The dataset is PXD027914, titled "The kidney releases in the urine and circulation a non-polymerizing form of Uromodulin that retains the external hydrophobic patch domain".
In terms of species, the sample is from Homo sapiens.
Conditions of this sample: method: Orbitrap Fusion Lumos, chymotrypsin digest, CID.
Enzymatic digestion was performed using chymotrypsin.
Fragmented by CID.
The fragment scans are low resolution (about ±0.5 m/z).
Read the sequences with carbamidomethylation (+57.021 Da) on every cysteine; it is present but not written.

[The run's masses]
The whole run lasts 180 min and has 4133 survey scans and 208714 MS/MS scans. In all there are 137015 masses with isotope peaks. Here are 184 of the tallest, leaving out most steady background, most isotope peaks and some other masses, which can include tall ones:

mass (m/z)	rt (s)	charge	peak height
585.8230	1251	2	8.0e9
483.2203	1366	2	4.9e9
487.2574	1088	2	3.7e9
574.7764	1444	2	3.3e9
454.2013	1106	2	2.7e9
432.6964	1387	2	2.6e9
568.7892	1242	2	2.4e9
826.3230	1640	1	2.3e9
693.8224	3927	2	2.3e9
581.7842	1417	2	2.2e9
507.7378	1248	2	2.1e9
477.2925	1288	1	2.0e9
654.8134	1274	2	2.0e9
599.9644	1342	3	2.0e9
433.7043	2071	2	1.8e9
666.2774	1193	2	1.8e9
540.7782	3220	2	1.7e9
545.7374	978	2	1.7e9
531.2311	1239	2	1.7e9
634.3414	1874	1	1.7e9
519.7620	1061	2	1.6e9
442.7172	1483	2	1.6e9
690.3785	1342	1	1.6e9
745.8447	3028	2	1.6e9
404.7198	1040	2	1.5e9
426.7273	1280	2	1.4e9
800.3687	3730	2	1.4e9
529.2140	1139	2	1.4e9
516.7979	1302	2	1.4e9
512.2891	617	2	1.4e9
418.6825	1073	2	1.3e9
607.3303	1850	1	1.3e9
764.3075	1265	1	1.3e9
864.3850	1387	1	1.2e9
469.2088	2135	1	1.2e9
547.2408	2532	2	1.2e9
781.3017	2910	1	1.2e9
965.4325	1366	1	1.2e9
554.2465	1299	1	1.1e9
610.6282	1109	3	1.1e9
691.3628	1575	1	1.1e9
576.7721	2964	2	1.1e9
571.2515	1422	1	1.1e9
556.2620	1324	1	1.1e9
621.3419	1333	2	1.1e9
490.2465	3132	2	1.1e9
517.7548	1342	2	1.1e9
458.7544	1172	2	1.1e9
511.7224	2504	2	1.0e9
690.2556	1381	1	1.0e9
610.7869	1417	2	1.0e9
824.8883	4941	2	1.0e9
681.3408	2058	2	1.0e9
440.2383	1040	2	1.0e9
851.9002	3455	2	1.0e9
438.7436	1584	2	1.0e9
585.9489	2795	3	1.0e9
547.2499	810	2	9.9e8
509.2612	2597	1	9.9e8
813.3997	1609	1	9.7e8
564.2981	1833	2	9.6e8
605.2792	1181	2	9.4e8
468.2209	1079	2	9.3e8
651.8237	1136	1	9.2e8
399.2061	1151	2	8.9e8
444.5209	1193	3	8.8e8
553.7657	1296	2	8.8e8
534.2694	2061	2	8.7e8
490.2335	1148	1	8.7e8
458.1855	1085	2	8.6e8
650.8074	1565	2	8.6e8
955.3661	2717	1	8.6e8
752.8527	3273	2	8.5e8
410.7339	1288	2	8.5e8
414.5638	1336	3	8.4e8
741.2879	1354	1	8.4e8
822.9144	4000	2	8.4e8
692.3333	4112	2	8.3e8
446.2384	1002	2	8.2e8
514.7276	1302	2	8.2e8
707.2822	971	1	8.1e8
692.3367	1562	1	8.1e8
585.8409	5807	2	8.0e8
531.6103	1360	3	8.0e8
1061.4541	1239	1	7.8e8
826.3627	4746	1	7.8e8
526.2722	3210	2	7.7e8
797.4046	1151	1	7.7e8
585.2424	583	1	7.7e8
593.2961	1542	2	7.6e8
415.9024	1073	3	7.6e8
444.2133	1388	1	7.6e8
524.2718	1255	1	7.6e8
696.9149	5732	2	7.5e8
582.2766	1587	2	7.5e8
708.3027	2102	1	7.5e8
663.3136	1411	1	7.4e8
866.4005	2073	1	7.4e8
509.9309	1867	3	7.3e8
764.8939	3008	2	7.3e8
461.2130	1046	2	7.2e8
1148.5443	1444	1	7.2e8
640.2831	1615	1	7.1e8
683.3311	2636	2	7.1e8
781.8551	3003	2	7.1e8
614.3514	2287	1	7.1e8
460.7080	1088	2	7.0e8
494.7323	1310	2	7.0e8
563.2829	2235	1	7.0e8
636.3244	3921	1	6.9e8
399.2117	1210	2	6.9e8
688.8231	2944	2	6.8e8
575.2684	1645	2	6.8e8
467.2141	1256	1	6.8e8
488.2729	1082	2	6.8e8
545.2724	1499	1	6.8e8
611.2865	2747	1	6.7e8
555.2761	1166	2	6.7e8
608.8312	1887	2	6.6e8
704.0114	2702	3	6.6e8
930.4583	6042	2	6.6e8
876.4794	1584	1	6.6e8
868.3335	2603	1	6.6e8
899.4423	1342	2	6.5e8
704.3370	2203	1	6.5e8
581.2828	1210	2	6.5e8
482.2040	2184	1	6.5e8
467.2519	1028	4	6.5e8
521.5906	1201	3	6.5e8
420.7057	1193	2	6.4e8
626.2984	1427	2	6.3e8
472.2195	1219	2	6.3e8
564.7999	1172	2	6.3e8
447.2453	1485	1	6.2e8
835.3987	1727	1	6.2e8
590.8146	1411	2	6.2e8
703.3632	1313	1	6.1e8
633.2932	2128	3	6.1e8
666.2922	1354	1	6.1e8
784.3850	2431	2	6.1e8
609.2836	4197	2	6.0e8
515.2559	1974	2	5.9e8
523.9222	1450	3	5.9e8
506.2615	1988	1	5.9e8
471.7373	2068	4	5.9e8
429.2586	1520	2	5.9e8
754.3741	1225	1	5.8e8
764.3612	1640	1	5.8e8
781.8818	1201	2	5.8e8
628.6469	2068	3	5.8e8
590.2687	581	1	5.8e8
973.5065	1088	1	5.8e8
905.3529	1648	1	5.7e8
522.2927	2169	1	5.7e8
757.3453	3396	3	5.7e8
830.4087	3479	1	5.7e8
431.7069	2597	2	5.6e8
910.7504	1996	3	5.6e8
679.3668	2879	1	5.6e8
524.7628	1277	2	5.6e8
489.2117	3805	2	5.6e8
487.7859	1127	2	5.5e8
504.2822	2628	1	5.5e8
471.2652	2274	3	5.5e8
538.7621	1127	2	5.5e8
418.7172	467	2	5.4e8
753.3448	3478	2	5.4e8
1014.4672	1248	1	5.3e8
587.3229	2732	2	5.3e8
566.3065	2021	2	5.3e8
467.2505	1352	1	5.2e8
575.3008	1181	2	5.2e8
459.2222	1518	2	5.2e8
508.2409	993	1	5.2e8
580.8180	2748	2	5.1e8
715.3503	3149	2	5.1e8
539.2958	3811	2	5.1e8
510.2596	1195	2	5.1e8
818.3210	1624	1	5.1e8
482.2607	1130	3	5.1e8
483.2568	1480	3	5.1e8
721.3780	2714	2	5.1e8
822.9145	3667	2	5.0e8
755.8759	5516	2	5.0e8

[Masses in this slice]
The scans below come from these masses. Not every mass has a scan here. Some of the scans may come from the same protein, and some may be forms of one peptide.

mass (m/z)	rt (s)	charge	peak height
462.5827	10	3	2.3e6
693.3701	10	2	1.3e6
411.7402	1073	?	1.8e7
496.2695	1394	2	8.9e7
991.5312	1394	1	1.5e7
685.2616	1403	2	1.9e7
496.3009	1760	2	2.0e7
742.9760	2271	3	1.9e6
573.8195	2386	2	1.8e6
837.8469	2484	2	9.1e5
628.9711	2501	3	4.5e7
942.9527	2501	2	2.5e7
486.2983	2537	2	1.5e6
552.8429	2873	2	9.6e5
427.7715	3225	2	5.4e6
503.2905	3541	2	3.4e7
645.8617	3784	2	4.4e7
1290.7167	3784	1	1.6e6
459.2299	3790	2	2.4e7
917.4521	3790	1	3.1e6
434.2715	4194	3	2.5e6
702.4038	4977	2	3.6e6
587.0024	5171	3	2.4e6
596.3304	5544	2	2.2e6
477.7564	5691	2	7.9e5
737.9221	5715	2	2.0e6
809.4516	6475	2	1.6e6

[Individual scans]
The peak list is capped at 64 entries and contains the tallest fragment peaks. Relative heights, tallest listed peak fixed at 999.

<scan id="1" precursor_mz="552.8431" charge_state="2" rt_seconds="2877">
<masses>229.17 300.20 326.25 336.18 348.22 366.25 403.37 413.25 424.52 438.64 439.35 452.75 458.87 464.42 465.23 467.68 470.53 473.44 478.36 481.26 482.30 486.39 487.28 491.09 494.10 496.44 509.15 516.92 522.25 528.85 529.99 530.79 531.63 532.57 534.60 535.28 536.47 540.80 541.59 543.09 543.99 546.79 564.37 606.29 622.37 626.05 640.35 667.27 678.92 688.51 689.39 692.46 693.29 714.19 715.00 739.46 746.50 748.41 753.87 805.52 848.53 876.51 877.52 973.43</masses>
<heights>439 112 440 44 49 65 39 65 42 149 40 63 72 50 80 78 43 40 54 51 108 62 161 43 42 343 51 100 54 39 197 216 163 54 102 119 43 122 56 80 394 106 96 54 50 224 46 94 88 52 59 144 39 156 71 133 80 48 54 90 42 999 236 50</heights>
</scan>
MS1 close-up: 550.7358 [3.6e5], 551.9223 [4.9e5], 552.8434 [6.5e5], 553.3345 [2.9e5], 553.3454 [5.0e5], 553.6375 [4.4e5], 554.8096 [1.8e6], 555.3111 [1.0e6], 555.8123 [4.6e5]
Peak assignments:
229.17: y2
366.25: y3
465.23: y4
564.37: y5
692.46: y6
805.52: y7
403.37: y7 2+
496.44: y9 2+
300.20: b3
413.25: b4
640.35: b6
739.46: b7
876.51: b8
348.22: y3-H2O
622.37: b6-H2O
848.53: a8
487.28: b9 2+ or y9-H2O 2+
543.99: p-H2O 2+
693.29: y6 iso1
877.52: b8 iso1
Call: LGELKVVHPL, probability 99%
From: Pro-epidermal growth factor (EGF, P01133)

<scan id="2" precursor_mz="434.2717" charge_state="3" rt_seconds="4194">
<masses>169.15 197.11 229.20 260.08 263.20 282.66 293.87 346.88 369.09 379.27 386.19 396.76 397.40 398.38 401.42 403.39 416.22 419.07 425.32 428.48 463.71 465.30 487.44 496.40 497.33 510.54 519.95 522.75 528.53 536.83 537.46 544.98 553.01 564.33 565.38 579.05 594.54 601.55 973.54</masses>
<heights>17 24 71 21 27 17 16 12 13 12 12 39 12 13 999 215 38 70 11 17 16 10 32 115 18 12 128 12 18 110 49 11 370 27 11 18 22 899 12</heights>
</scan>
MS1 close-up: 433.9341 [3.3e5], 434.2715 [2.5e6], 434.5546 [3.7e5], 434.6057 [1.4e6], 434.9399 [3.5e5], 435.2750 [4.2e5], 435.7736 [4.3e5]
Compared with scan 1, this peptide measures about 196.12 Da heavier. Shared peaks include that scan's y2, y5 and y7 2+.
Peak assignments:
229.20: y2
564.33: y5
403.39: y7 2+
553.01: y10 2+
601.55: y11 2+
401.42: y11 3+
197.11: b2
419.07: b8 2+
536.83: b10 2+
487.44: y9-H2O 2+
496.40: y9 2+ or b5
565.38: y5 iso1
Call: VPLGELKVVHPL, probability 99%
From: Pro-epidermal growth factor (EGF, P01133)

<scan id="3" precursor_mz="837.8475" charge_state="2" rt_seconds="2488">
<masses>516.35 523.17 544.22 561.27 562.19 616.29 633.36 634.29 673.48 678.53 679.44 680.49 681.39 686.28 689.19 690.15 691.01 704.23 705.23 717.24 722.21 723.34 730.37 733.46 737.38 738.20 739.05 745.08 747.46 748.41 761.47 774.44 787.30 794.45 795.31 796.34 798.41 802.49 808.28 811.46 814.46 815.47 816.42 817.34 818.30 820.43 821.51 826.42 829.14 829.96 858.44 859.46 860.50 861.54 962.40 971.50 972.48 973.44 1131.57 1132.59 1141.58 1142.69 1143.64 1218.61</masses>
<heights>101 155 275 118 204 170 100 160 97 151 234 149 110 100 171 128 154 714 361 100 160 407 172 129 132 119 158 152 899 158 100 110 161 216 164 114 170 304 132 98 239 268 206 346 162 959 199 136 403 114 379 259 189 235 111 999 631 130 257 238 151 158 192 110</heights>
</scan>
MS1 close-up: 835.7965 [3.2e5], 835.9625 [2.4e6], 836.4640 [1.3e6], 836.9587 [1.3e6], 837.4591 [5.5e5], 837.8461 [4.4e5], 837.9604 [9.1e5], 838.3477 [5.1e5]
Peak assignments:
704.23: y5
817.34: y6
858.44: b8
971.50: b9
747.46: b13 2+
686.28: y5-H2O
516.35: a5
544.22: y4 or b5
1131.57: b10 or y9
1218.61: b11 or y10
829.14: p-H2O 2+
705.23: y5 iso1
818.30: y6 iso1
859.46: b8 iso1
972.48: b9 iso1
Call: NREGSNSLICSCDY, probability 99%
From: Pro-epidermal growth factor (EGF, P01133)

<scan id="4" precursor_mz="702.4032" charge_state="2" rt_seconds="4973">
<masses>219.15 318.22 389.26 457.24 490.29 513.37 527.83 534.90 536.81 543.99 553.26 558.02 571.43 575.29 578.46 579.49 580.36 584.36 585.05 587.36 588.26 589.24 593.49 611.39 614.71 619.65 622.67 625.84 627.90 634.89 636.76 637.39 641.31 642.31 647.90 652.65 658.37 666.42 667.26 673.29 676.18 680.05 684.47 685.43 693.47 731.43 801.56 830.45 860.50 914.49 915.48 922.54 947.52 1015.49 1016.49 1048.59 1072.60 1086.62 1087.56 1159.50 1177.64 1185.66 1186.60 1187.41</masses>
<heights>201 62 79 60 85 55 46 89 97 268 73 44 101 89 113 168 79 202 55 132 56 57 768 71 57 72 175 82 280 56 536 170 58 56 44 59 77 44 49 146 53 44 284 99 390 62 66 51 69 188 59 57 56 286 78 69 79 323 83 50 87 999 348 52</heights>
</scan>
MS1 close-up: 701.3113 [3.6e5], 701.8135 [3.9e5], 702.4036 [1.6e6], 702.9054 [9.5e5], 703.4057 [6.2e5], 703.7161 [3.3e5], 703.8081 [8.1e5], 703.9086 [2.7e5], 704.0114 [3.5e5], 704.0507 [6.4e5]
Peak assignments:
219.15: y2
318.22: y3
389.26: y4
490.29: y5
731.43: y7
860.50: y8
947.52: y9
1048.59: y10
1177.64: y11
457.24: b4
673.29: b6
801.56: b7
914.49: b8
1015.49: b9
1086.62: b10
543.99: b10 2+
1185.66: b11
593.49: b11 2+
636.76: b12 2+ or y12-H2O 2+
693.47: p-H2O 2+
915.48: b8 iso1
1016.49: b9 iso1
1087.56: b10 iso1
1186.60: b11 iso1
Call: LLETSEKITAVSL, probability 99%
From: Pro-epidermal growth factor (EGF, P01133)

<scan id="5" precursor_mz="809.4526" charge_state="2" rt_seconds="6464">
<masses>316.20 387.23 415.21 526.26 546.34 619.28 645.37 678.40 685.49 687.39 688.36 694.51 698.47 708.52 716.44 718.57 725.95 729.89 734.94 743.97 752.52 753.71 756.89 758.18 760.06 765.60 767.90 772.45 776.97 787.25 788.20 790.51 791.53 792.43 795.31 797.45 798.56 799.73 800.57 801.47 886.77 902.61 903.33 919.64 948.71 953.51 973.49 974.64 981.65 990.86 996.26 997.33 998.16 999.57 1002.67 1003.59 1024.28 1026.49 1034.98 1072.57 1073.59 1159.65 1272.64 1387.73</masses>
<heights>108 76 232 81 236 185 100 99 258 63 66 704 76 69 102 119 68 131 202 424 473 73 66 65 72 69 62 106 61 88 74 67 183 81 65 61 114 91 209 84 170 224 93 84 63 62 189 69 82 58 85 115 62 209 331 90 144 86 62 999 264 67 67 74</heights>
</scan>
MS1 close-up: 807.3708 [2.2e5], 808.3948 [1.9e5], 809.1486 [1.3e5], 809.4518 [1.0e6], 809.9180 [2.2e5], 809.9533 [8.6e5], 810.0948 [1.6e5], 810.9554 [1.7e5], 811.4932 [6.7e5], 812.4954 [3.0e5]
Peak assignments:
546.34: y5
645.37: y6
716.44: y7
688.36: b6
902.61: b8
973.49: b9
1072.57: b10
1159.65: b11
1272.64: b12
1387.73: b13
694.51: b13 2+
698.47: y7-H2O
316.20: a3
743.97: b14 2+ or y14-H2O 2+
800.57: p-H2O 2+
974.64: b9 iso1
1073.59: b10 iso1
Call: LETSEKITAVSLDVL, probability 99%
From: Pro-epidermal growth factor (EGF, P01133)

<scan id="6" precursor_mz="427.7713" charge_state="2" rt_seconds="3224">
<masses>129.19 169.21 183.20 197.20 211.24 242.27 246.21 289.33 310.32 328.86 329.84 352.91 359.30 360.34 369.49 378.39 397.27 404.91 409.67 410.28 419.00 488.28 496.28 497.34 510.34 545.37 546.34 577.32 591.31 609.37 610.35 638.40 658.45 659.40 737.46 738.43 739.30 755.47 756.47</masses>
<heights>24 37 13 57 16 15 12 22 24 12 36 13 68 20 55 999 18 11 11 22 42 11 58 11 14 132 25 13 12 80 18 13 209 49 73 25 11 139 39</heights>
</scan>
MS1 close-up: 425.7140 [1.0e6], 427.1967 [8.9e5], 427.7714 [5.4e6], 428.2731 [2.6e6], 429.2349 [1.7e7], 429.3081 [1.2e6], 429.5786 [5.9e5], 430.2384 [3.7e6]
Relative to scan 2, this peptide measures about 446.27 Da lighter. The peaks in common include scan 2's b2. Shifted by that mass, divided by the ion's charge: that scan's y10 2+ to 329.84 (y6 2+ here), y11 2+ to 378.39 (y7 2+ here).
Peak assignments:
246.21: y2
359.30: y3
545.37: y5
658.45: y6
329.84: y6 2+
755.47: y7
378.39: y7 2+
197.20: b2
310.32: b3
496.28: b5
609.37: b6
169.21: a2
419.00: p-H2O 2+
360.34: y3 iso1
497.34: b5 iso1
546.34: y5 iso1
610.35: b6 iso1
659.40: y6 iso1
756.47: y7 iso1
Call: VPLGELKV, probability 99%
From: Pro-epidermal growth factor (EGF, P01133)

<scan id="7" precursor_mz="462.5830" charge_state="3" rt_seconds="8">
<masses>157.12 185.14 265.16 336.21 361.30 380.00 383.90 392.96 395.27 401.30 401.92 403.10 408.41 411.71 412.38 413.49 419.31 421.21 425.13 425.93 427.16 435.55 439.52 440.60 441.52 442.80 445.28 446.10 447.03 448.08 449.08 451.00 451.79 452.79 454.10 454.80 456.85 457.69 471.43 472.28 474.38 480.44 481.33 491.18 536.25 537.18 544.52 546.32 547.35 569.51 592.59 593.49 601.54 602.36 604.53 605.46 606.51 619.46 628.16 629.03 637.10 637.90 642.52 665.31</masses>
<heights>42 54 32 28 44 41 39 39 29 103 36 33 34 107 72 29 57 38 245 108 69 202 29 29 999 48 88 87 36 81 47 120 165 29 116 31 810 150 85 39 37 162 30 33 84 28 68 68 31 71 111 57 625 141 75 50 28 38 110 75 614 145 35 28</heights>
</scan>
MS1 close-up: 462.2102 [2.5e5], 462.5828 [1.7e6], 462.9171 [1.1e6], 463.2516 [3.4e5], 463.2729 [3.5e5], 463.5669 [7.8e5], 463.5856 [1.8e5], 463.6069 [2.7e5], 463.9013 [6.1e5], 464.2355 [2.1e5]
Peak assignments:
421.21: y3
536.25: y4
411.71: y7 2+
480.44: y8 2+
601.54: y10 2+
401.30: y10 3+
637.10: y11 2+
425.13: y11 3+
185.14: b2
665.31: b6
471.43: y8-H2O 2+
456.85: p-H2O 3+
537.18: y4 iso1
Call: IANKHTGKDM[+15.9949]VR, probability 99%
From: Pro-epidermal growth factor (EGF, P01133)

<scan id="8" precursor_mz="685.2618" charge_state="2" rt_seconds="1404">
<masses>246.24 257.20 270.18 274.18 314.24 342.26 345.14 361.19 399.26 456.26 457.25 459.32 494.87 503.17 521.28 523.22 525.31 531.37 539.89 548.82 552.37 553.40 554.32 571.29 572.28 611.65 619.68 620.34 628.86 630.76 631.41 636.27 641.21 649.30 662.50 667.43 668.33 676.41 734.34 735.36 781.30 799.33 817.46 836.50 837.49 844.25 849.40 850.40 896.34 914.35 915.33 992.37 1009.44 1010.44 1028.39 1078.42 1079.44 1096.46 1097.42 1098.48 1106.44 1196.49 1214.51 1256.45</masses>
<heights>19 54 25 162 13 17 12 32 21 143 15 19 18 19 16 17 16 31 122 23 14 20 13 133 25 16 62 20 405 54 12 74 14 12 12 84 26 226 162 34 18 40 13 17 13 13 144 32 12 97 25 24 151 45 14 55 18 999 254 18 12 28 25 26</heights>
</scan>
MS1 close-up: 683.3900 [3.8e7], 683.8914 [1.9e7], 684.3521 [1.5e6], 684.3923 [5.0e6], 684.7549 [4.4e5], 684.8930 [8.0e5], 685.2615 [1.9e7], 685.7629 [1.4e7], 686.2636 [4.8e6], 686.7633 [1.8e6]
Peak assignments:
342.26: y3
399.26: y4
456.26: y5
571.29: y6
734.34: y7
849.40: y8
1009.44: y9
1096.46: y10
548.82: y10 2+
1256.45: y11
628.86: y11 2+
274.18: b2
361.19: b3
636.27: b5
799.33: b6
914.35: b7
1028.39: b9
1214.51: b11
553.40: y6-H2O
1078.42: y10-H2O
539.89: y10-H2O 2+
1196.49: b11-H2O
676.41: p-H2O 2+
457.25: y5 iso1
572.28: y6 iso1
735.36: y7 iso1
850.40: y8 iso1
915.33: b7 iso1
1079.44: y10-H2O iso1
Call: ICSCDYDGGSVH, probability 99%
From: Pro-epidermal growth factor (EGF, P01133)

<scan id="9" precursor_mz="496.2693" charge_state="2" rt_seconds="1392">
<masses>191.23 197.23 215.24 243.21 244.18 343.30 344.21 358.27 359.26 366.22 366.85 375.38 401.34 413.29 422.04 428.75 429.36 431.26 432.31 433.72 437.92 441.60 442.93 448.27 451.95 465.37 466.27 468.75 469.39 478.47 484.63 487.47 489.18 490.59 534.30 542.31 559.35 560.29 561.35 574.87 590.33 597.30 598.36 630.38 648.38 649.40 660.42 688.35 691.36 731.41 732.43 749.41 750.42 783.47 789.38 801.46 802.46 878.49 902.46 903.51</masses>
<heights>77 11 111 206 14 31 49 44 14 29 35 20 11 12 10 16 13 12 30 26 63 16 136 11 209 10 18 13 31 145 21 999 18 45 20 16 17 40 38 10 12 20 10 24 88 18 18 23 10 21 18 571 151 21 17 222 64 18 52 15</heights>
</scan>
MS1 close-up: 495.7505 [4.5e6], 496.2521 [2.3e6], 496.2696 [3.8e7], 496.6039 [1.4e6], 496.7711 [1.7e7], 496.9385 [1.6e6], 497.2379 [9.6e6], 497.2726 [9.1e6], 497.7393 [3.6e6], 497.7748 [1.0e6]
Peak assignments:
191.23: y2
432.31: y4
648.38: y6
749.41: y7
243.21: b2
344.21: b3
560.29: b5
688.35: b6
801.46: b7
902.46: b8
451.95: b8 2+
630.38: y6-H2O
731.41: y7-H2O
366.22: y7-H2O 2+
783.47: b7-H2O
442.93: b8-H2O 2+
215.24: a2
487.47: p-H2O 2+
649.40: y6 iso1
750.42: y7 iso1
802.46: b7 iso1
903.51: b8 iso1
Call: LETSEKITA, probability 99%
From: Pro-epidermal growth factor (EGF, P01133)

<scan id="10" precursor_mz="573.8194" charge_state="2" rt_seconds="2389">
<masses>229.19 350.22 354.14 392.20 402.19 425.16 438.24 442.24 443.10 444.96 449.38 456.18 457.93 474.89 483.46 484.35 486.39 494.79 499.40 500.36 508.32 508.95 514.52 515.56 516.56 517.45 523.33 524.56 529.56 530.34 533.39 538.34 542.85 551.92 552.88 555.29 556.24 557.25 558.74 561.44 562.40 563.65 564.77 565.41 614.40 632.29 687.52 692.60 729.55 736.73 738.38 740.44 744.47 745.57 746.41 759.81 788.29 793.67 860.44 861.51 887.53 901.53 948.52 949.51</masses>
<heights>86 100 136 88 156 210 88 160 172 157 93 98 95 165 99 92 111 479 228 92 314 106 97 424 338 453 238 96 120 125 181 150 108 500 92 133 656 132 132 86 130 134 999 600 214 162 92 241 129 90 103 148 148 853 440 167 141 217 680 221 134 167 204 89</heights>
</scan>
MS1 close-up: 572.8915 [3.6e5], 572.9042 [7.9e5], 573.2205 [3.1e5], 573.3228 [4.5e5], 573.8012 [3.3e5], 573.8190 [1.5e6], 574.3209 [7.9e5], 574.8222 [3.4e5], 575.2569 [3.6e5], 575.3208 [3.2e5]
Peak assignments:
515.56: y4
745.57: y6
860.44: y7
494.79: y8 2+
402.19: b4
533.39: b5
632.29: b6
788.29: b7
901.53: b8
508.32: b9 2+
229.19: y2-NH3
614.40: y5 or b6-H2O
564.77: p-H2O 2+
746.41: y6 iso1
861.51: y7 iso1
Call: TGKDMVRINL, probability 99%
From: Pro-epidermal growth factor (EGF, P01133)

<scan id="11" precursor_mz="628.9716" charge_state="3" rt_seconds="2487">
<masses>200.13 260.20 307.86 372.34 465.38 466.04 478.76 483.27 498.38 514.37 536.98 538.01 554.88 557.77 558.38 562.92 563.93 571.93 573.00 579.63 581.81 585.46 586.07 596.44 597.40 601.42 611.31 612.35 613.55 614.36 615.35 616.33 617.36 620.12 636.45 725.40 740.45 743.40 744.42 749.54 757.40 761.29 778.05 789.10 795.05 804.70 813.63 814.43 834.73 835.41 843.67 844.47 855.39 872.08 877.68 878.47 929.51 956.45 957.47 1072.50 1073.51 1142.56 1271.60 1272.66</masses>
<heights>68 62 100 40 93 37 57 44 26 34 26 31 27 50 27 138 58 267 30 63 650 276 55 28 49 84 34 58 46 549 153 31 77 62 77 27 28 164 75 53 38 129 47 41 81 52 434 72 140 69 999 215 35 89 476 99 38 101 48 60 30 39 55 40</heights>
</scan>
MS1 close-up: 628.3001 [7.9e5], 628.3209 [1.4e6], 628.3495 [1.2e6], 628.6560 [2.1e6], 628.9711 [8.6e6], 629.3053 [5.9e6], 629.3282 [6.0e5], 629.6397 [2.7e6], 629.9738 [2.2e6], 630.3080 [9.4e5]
Peak assignments:
260.20: y2
614.36: y5
307.86: y5 2+
743.40: y6
372.34: y6 2+
929.51: y7
465.38: y7 2+
795.05: y13 2+
843.67: y14 2+
200.13: b2
855.39: b8
956.45: b9
478.76: b9 2+
1142.56: b10
571.93: b10 2+
1271.60: b11
636.45: b11 2+
749.54: b13 2+
813.63: b14 2+
877.68: b15 2+
585.46: b15 3+
596.44: y5-H2O
725.40: y6-H2O
562.92: b10-H2O 2+ or y14 3+
834.73: y14-H2O 2+ or y14-NH3 2+
615.35: y5 iso1
744.42: y6 iso1
957.47: b9 iso1
1272.66: b11 iso1
Call: AQPKAEDDTWEPEQKL, probability 99%
From: Pro-epidermal growth factor (EGF, P01133)

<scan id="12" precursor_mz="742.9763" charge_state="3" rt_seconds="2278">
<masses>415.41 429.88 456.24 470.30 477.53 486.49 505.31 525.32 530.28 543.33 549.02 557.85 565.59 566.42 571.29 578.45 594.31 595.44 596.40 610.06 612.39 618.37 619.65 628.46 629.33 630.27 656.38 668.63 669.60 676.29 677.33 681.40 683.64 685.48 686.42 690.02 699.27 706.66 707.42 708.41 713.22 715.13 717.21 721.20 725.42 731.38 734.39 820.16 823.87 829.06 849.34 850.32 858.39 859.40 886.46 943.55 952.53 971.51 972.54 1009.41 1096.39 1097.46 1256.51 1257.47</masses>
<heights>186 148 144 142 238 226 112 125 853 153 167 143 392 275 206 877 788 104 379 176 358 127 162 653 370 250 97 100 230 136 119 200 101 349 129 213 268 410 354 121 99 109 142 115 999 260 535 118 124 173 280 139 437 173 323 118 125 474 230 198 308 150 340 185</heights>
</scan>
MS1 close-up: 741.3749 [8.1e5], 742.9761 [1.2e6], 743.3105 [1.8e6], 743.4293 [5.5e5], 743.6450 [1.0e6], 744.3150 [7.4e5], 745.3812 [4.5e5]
Against scan 3, this peptide measures about 552.23 Da heavier. Shared peaks include that scan's b8 and b9. Shifted by that mass: that scan's y5 to 1256.51 (y11 here).
Peak assignments:
456.24: y5
571.29: y6
734.39: y7
849.34: y8
1009.41: y9
505.31: y9 2+
1096.39: y10
549.02: y10 2+
1256.51: y11
685.48: y12 2+
858.39: b8
429.88: b8 2+
971.51: b9
486.49: b9 2+
610.06: b11 2+
690.02: b12 2+
829.06: b14 2+
943.55: b17 2+ or a9
850.32: y8 iso1
859.40: b8 iso1
972.54: b9 iso1
1097.46: y10 iso1
1257.47: y11 iso1
Call: NREGSNSLICSCDYDGGSVH, probability 90%
From: Pro-epidermal growth factor (EGF, P01133)

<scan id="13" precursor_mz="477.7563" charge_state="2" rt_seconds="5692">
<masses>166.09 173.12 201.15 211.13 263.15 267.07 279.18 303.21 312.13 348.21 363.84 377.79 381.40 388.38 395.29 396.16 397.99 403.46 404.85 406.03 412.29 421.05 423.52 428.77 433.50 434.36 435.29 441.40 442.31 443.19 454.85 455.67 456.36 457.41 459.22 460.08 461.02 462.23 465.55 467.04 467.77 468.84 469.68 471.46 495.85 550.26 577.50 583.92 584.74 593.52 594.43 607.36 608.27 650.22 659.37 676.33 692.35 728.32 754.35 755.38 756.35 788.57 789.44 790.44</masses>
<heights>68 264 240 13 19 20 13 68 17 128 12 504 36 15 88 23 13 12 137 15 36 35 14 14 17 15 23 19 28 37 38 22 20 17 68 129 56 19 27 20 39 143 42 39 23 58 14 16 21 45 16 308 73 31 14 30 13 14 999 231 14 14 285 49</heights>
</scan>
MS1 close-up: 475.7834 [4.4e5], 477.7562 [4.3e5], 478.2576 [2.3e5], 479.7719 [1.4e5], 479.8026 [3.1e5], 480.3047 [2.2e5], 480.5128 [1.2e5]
Peak assignments:
166.09: y1
435.29: y3
550.26: y4
607.36: y5
754.35: y6
377.79: y6 2+
201.15: b2
348.21: b3
676.33: b6
789.44: b7
395.29: b7 2+
173.12: a2
468.84: p-H2O 2+
608.27: y5 iso1
755.38: y6 iso1
790.44: b7 iso1
Call: SLFGDRIF, probability 99%
From: Pro-epidermal growth factor (EGF, P01133)

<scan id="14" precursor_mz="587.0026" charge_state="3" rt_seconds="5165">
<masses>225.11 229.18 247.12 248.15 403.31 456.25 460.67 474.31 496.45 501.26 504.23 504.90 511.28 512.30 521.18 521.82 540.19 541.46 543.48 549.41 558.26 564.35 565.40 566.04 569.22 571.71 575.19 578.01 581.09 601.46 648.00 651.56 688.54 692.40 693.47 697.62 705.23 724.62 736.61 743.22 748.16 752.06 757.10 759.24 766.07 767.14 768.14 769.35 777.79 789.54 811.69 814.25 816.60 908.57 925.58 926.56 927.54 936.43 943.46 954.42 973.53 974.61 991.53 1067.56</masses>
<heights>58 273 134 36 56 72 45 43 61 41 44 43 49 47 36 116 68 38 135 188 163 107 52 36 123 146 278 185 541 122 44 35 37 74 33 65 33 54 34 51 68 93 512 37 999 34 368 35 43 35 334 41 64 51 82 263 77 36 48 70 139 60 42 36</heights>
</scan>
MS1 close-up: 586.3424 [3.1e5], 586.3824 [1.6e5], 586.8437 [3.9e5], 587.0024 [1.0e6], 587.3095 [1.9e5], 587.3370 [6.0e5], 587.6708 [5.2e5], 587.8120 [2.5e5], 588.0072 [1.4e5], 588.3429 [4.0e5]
Relative to scan 2, the neutral mass is about 458.19 Da heavier. Recurring here: scan 2's y2, y5 and y11 2+. Moved by the same mass, divided by the ion's charge: that scan's b8 2+ to 648.00 (b12 2+ here), b10 2+ to 766.07 (b14 2+ here).
Peak assignments:
229.18: y2
564.35: y5
692.40: y6
991.53: y9
496.45: y9 2+
601.46: y11 2+
724.62: y13 2+
768.14: y14 2+
811.69: y15 2+
225.11: b2
558.26: b5
954.42: b9
1067.56: b10
648.00: b12 2+
766.07: b14 2+
543.48: b15 3+
973.53: y9-H2O
540.19: b5-H2O
936.43: b9-H2O
757.10: b14-H2O 2+
581.09: p-H2O 3+
565.40: y5 iso1
693.47: y6 iso1
974.61: y9-H2O iso1
Call: HSSFVPLGELKVVHPL, probability 99%
From: Pro-epidermal growth factor (EGF, P01133)

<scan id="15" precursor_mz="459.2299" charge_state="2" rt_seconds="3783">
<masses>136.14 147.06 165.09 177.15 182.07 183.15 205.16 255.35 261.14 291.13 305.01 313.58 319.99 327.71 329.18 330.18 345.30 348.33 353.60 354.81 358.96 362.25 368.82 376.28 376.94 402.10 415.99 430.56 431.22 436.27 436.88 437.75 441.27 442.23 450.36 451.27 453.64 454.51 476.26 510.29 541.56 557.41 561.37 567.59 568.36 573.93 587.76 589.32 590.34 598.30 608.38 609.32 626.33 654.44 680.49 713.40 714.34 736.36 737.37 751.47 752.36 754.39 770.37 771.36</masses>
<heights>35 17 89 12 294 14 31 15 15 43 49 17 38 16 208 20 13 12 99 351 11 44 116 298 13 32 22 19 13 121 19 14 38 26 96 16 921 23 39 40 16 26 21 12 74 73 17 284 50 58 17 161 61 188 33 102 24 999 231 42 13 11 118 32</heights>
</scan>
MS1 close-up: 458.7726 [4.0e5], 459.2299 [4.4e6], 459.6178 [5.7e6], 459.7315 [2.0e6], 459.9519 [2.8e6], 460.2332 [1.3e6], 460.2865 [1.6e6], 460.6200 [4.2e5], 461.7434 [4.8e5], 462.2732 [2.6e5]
Peak assignments:
182.07: y1
329.18: y2
442.23: y3
598.30: y4
713.40: y5
770.37: y6
205.16: b2
319.99: b3
476.26: b4
589.32: b5
736.36: b6
368.82: b6 2+
165.09: y1-NH3
561.37: a5
450.36: p-H2O 2+
136.14: Y immonium
590.34: b5 iso1
714.34: y5 iso1
737.37: b6 iso1
771.36: y6 iso1
Call: FGDRIFY, probability 99%
From: Pro-epidermal growth factor (EGF, P01133)

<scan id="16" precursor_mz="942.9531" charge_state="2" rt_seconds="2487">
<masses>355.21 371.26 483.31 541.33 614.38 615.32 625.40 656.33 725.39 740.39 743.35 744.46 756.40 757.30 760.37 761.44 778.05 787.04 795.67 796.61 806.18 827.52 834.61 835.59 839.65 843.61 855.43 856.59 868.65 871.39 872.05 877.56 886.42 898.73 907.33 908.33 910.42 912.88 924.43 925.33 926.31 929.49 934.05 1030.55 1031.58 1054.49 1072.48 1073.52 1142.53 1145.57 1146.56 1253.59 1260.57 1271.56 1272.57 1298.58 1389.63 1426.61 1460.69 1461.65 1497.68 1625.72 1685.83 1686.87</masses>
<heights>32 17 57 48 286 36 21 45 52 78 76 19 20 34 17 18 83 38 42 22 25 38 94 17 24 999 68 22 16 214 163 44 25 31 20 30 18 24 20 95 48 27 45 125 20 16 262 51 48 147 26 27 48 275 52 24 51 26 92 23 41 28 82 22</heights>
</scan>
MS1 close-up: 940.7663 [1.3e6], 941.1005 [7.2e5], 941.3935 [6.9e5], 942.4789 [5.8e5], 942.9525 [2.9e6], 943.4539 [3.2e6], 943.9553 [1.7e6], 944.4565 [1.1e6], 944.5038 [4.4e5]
The same neutral mass as scan 11, at another charge and at about the same time. Shared peaks include scan 11's b8, b10, b11, y5, y6, y7 and y14 2+.
Peak assignments:
614.38: y5
743.35: y6
929.49: y7
1030.55: y8
1145.57: y9
1260.57: y10
1389.63: y11
1460.69: y12
1685.83: y14
843.61: y14 2+
625.40: b6
740.39: b7
855.43: b8
1142.53: b10
1271.56: b11
1497.68: b13
1625.72: b14
371.26: y3-NH3
725.39: y6-H2O
834.61: y14-H2O 2+
1253.59: b11-H2O
934.05: p-H2O 2+
615.32: y5 iso1
744.46: y6 iso1
856.59: b8 iso1
1031.58: y8 iso1
1146.56: y9 iso1
1272.57: b11 iso1
1461.65: y12 iso1
1686.87: y14 iso1
Call: AQPKAEDDTWEPEQKL, probability 99%
From: Pro-epidermal growth factor (EGF, P01133)

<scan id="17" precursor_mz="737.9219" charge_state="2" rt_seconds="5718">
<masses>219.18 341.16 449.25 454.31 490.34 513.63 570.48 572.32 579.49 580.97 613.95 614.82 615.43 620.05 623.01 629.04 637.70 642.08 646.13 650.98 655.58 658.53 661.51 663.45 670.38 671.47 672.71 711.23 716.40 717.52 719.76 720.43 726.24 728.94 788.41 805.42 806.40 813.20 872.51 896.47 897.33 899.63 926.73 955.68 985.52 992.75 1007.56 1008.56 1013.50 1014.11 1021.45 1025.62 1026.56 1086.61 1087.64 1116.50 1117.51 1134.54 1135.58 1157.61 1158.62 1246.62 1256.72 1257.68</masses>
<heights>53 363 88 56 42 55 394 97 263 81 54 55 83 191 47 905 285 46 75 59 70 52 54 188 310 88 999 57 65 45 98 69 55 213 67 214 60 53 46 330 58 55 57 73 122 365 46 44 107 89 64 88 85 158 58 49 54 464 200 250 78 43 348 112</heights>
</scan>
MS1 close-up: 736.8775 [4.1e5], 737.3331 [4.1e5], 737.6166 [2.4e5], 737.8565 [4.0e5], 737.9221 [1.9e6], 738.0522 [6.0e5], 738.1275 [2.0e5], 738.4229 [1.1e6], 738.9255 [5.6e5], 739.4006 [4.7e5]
Compared with scan 4, this peptide measures about 71.04 Da heavier. Shared peaks include scan 4's y2 and y5. Shifted by that mass, divided by the ion's charge: that scan's b7 to 872.51 (b8 here), b8 to 985.52 (b9 here), b9 to 1086.61 (b10 here), b10 to 1157.61 (b11 here), b10 2+ to 579.49 (b11 2+ here).
Peak assignments:
219.18: y2
490.34: y5
646.13: y12 2+
615.43: b6
872.51: b8
985.52: b9
1086.61: b10
1157.61: b11
579.49: b11 2+
1256.72: b12
629.04: b12 2+
672.71: b13 2+
726.24: b7-H2O
716.40: a7
728.94: p-H2O 2+
1087.64: b10 iso1
1158.62: b11 iso1
1257.68: b12 iso1
Call: ALLETSEKITAVSL, probability 99%
From: Pro-epidermal growth factor (EGF, P01133)

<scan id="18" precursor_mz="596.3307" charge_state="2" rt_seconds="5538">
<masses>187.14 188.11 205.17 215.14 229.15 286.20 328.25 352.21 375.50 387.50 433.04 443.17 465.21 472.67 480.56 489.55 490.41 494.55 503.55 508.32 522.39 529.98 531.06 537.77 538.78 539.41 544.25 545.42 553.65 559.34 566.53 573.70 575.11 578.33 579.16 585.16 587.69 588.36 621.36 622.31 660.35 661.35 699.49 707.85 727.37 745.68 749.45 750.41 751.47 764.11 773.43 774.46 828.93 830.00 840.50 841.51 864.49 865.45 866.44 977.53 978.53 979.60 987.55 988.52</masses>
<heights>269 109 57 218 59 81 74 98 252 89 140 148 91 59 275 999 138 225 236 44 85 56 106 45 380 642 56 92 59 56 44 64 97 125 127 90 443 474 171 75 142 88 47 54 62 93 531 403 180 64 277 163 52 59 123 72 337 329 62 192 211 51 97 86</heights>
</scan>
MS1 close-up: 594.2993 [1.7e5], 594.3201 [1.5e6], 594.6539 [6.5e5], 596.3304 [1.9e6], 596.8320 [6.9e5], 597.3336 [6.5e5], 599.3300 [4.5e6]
Peak assignments:
205.17: y1
352.21: y2
465.21: y3
621.36: y4
749.45: y5
375.50: y5 2+
864.49: y6
433.04: y6 2+
977.53: y7
489.55: y7 2+
538.78: y8 2+
215.14: b2
328.25: b3
443.17: b4
286.20: b5 2+
727.37: b6
840.50: b7
987.55: b8
699.49: a6
187.14: a2 or y1-H2O
587.69: p-H2O 2+
622.31: y4 iso1
841.51: b7 iso1
Call: DVLDKRLFW, probability 99%
From: Pro-epidermal growth factor (EGF, P01133)

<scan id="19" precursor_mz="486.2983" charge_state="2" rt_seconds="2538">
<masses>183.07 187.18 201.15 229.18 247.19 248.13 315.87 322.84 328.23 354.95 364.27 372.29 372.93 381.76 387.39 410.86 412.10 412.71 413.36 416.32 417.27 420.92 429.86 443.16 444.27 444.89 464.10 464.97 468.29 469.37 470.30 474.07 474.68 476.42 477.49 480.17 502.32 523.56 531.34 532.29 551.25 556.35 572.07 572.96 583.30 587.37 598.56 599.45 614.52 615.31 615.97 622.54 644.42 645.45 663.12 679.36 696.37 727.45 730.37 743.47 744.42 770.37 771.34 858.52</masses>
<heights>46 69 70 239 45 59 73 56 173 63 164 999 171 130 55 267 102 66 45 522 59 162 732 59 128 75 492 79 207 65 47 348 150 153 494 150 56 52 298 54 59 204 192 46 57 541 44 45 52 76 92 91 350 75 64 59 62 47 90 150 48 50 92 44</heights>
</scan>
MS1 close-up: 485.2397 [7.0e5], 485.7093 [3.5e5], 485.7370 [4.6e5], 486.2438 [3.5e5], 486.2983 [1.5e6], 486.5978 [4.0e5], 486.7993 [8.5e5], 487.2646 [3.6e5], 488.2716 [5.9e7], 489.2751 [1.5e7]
Peak assignments:
416.32: y3
531.34: y4
644.42: y5
322.84: y5 2+
743.47: y6
372.29: y6 2+
858.52: y7
429.86: y7 2+
229.18: b2
328.23: b3
556.35: b5
201.15: a2
420.92: b7 2+ or y7-H2O 2+
477.49: p-H2O 2+
417.27: y3 iso1
532.29: y4 iso1
645.45: y5 iso1
744.42: y6 iso1
Call: LDVLDKRL, probability 99%
From: Pro-epidermal growth factor (EGF, P01133)

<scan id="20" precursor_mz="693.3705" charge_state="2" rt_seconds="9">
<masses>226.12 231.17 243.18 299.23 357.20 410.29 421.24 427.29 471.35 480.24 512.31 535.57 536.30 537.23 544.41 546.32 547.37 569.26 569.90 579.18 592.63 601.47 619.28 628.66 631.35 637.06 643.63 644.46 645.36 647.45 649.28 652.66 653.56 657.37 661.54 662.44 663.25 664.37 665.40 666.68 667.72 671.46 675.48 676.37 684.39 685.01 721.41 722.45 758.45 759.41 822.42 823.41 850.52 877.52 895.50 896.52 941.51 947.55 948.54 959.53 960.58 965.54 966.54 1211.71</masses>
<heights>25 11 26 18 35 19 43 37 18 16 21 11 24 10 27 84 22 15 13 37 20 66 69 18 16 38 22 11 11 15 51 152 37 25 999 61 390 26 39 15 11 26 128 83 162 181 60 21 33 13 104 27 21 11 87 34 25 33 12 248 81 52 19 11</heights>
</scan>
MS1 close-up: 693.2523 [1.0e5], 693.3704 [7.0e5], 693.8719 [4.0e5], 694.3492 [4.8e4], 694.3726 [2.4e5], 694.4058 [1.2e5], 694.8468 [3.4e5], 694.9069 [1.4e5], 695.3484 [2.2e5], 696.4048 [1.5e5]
Same neutral mass as scan 7, in a different charge state and at about the same time. Recurring here: that scan's b6, y3, y4, y10 2+ and y11 2+.
Peak assignments:
421.24: y3
536.30: y4
664.37: y5
721.41: y6
822.42: y7
959.53: y8
544.41: y9 2+
601.47: y10 2+
637.06: y11 2+
427.29: b4
665.40: b6
722.45: b7
850.52: b8
965.54: b9
941.51: y8-H2O
410.29: b4-NH3
546.32: b5-H2O
947.55: b9-H2O
684.39: p-H2O 2+
537.23: y4 iso1
823.41: y7 iso1
960.58: y8 iso1
966.54: b9 iso1
Call: IANKHTGKDM[+15.9949]VR, probability 99%
From: Pro-epidermal growth factor (EGF, P01133)

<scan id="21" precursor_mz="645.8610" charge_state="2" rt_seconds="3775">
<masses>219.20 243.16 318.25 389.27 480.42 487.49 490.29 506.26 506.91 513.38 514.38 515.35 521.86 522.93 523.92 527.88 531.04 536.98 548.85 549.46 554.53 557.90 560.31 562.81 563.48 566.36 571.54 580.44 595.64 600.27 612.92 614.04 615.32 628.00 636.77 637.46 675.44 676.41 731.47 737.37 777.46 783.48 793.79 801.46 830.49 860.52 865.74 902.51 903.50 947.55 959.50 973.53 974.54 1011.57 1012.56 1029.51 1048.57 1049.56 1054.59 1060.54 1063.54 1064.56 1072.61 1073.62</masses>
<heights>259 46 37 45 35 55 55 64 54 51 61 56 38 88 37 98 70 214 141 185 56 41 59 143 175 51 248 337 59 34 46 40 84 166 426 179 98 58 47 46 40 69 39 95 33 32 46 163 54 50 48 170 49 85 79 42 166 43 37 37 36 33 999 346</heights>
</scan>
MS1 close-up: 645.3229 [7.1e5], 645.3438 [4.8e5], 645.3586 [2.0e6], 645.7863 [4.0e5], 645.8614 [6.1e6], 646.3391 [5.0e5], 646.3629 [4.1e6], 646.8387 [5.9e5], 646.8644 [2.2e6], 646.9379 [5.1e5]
Compared with scan 4, this peptide measures about 113.08 Da lighter. Shared peaks include that scan's y2, y3, y4, y5, y7, y8, y9 and y10. Moved by the same mass: scan 4's b6 to 560.31 (b5 here), b8 to 801.46 (b7 here), b9 to 902.51 (b8 here), b10 to 973.53 (b9 here), b11 to 1072.61 (b10 here).
Peak assignments:
219.20: y2
318.25: y3
389.27: y4
490.29: y5
731.47: y7
860.52: y8
947.55: y9
1048.57: y10
243.16: b2
560.31: b5
801.46: b7
902.51: b8
973.53: b9
1072.61: b10
536.98: b10 2+
783.48: b7-H2O
1054.59: b10-H2O
580.44: b11 2+ or y11-H2O 2+
636.77: p-H2O 2+
903.50: b8 iso1
974.54: b9 iso1
1049.56: y10 iso1
1073.62: b10 iso1
Call: LETSEKITAVSL, probability 99%
From: Pro-epidermal growth factor (EGF, P01133)

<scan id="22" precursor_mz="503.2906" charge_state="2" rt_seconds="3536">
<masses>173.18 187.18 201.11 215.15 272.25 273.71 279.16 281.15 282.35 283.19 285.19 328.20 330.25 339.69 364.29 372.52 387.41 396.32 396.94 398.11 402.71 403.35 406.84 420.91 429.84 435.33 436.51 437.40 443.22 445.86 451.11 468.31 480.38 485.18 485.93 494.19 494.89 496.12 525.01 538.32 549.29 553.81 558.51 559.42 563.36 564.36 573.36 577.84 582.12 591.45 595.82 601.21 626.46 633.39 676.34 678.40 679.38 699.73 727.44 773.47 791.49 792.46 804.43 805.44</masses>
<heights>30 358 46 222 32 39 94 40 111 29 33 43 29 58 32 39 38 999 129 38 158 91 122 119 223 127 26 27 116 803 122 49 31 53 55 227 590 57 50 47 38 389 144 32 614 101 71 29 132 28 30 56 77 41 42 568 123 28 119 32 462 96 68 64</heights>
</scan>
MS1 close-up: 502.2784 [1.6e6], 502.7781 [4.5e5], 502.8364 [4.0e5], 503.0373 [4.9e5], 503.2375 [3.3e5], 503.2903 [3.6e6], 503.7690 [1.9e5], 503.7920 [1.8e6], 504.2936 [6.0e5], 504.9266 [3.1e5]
Relative to scan 18, this peptide measures about 186.08 Da lighter. Recurring here: scan 18's b2, b3, b4 and b6. Shifted by that mass, divided by the ion's charge: that scan's y3 to 279.16 (y2 here), y4 to 435.33 (y3 here), y5 to 563.36 (y4 here), y5 2+ to 282.35 (y4 2+ here), y6 to 678.40 (y5 here).
Peak assignments:
279.16: y2
435.33: y3
563.36: y4
282.35: y4 2+
678.40: y5
339.69: y5 2+
791.49: y6
396.32: y6 2+
445.86: y7 2+
215.15: b2
328.20: b3
443.22: b4
727.44: b6
420.91: b7 2+
773.47: y6-H2O
187.18: a2
494.19: p-H2O 2+
436.51: y3 iso1
564.36: y4 iso1
679.38: y5 iso1
792.46: y6 iso1
Call: DVLDKRLF, probability 99%
From: Pro-epidermal growth factor (EGF, P01133)

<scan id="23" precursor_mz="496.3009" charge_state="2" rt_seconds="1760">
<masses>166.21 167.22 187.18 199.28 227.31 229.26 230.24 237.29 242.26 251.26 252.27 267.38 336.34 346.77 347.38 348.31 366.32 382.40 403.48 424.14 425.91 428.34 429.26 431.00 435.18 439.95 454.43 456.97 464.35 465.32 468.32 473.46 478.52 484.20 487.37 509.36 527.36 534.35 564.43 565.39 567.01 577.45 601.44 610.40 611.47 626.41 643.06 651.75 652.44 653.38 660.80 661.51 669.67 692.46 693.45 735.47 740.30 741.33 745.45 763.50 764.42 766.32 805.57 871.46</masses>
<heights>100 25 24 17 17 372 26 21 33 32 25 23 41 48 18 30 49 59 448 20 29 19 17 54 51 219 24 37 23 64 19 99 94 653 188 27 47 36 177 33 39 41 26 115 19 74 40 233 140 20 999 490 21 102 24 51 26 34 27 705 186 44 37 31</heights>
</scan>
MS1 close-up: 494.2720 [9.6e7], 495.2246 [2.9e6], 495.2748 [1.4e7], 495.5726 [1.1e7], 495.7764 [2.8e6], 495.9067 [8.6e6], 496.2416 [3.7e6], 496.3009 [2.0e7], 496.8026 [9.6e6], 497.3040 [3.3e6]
Against scan 1, this peptide measures about 113.08 Da lighter. Recurring here: that scan's y2, y3, y4, y5, y6, y7 and y7 2+. Shifted by that mass: scan 1's b3 to 187.18 (b2 here), b6 to 527.36 (b5 here), b7 to 626.41 (b6 here), b8 to 763.50 (b7 here).
Peak assignments:
229.26: y2
366.32: y3
465.32: y4
564.43: y5
692.46: y6
346.77: y6 2+
805.57: y7
403.48: y7 2+
187.18: b2
428.34: b4
527.36: b5
626.41: b6
763.50: b7
348.31: y3-H2O
509.36: b5-H2O
745.45: b7-H2O
735.47: a7
487.37: p-H2O 2+
565.39: y5 iso1
693.45: y6 iso1
764.42: b7 iso1
Call: GELKVVHPL, probability 99%
From: Pro-epidermal growth factor (EGF, P01133)

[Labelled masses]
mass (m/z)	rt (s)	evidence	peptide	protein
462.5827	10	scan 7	IANKHTGKDM[+15.9949]VR	EGF
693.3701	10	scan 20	IANKHTGKDM[+15.9949]VR	EGF
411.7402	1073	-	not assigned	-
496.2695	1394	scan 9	LETSEKITA	EGF
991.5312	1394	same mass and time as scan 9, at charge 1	LETSEKITA	EGF
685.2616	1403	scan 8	ICSCDYDGGSVH	EGF
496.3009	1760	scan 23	GELKVVHPL	EGF
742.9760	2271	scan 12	NREGSNSLICSCDYDGGSVH	EGF
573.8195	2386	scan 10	TGKDMVRINL	EGF
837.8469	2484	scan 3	NREGSNSLICSCDY	EGF
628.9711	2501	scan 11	AQPKAEDDTWEPEQKL	EGF
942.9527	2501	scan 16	AQPKAEDDTWEPEQKL	EGF
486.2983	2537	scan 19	LDVLDKRL	EGF
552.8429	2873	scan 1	LGELKVVHPL	EGF
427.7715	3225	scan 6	VPLGELKV	EGF
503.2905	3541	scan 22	DVLDKRLF	EGF
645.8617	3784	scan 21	LETSEKITAVSL	EGF
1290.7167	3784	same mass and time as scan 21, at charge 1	LETSEKITAVSL	EGF
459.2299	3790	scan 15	FGDRIFY	EGF
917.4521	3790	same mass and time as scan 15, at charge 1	FGDRIFY	EGF
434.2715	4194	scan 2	VPLGELKVVHPL	EGF
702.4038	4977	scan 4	LLETSEKITAVSL	EGF
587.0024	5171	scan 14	HSSFVPLGELKVVHPL	EGF
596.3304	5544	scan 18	DVLDKRLFW	EGF
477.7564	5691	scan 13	SLFGDRIF	EGF
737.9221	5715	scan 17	ALLETSEKITAVSL	EGF
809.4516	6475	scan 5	LETSEKITAVSLDVL	EGF

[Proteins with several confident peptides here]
- Scans 1, 2, 3, 4, 5, 6, 7, 8, 9, 10, 11, 12, 13, 14, 15, 16, 17, 18, 19, 20, 21, 22 and 23: 21 peptides of Pro-epidermal growth factor (EGF, P01133). These scans cover residues 194-216, 220-239, 253-261 and 271-317 of its 1207 residues.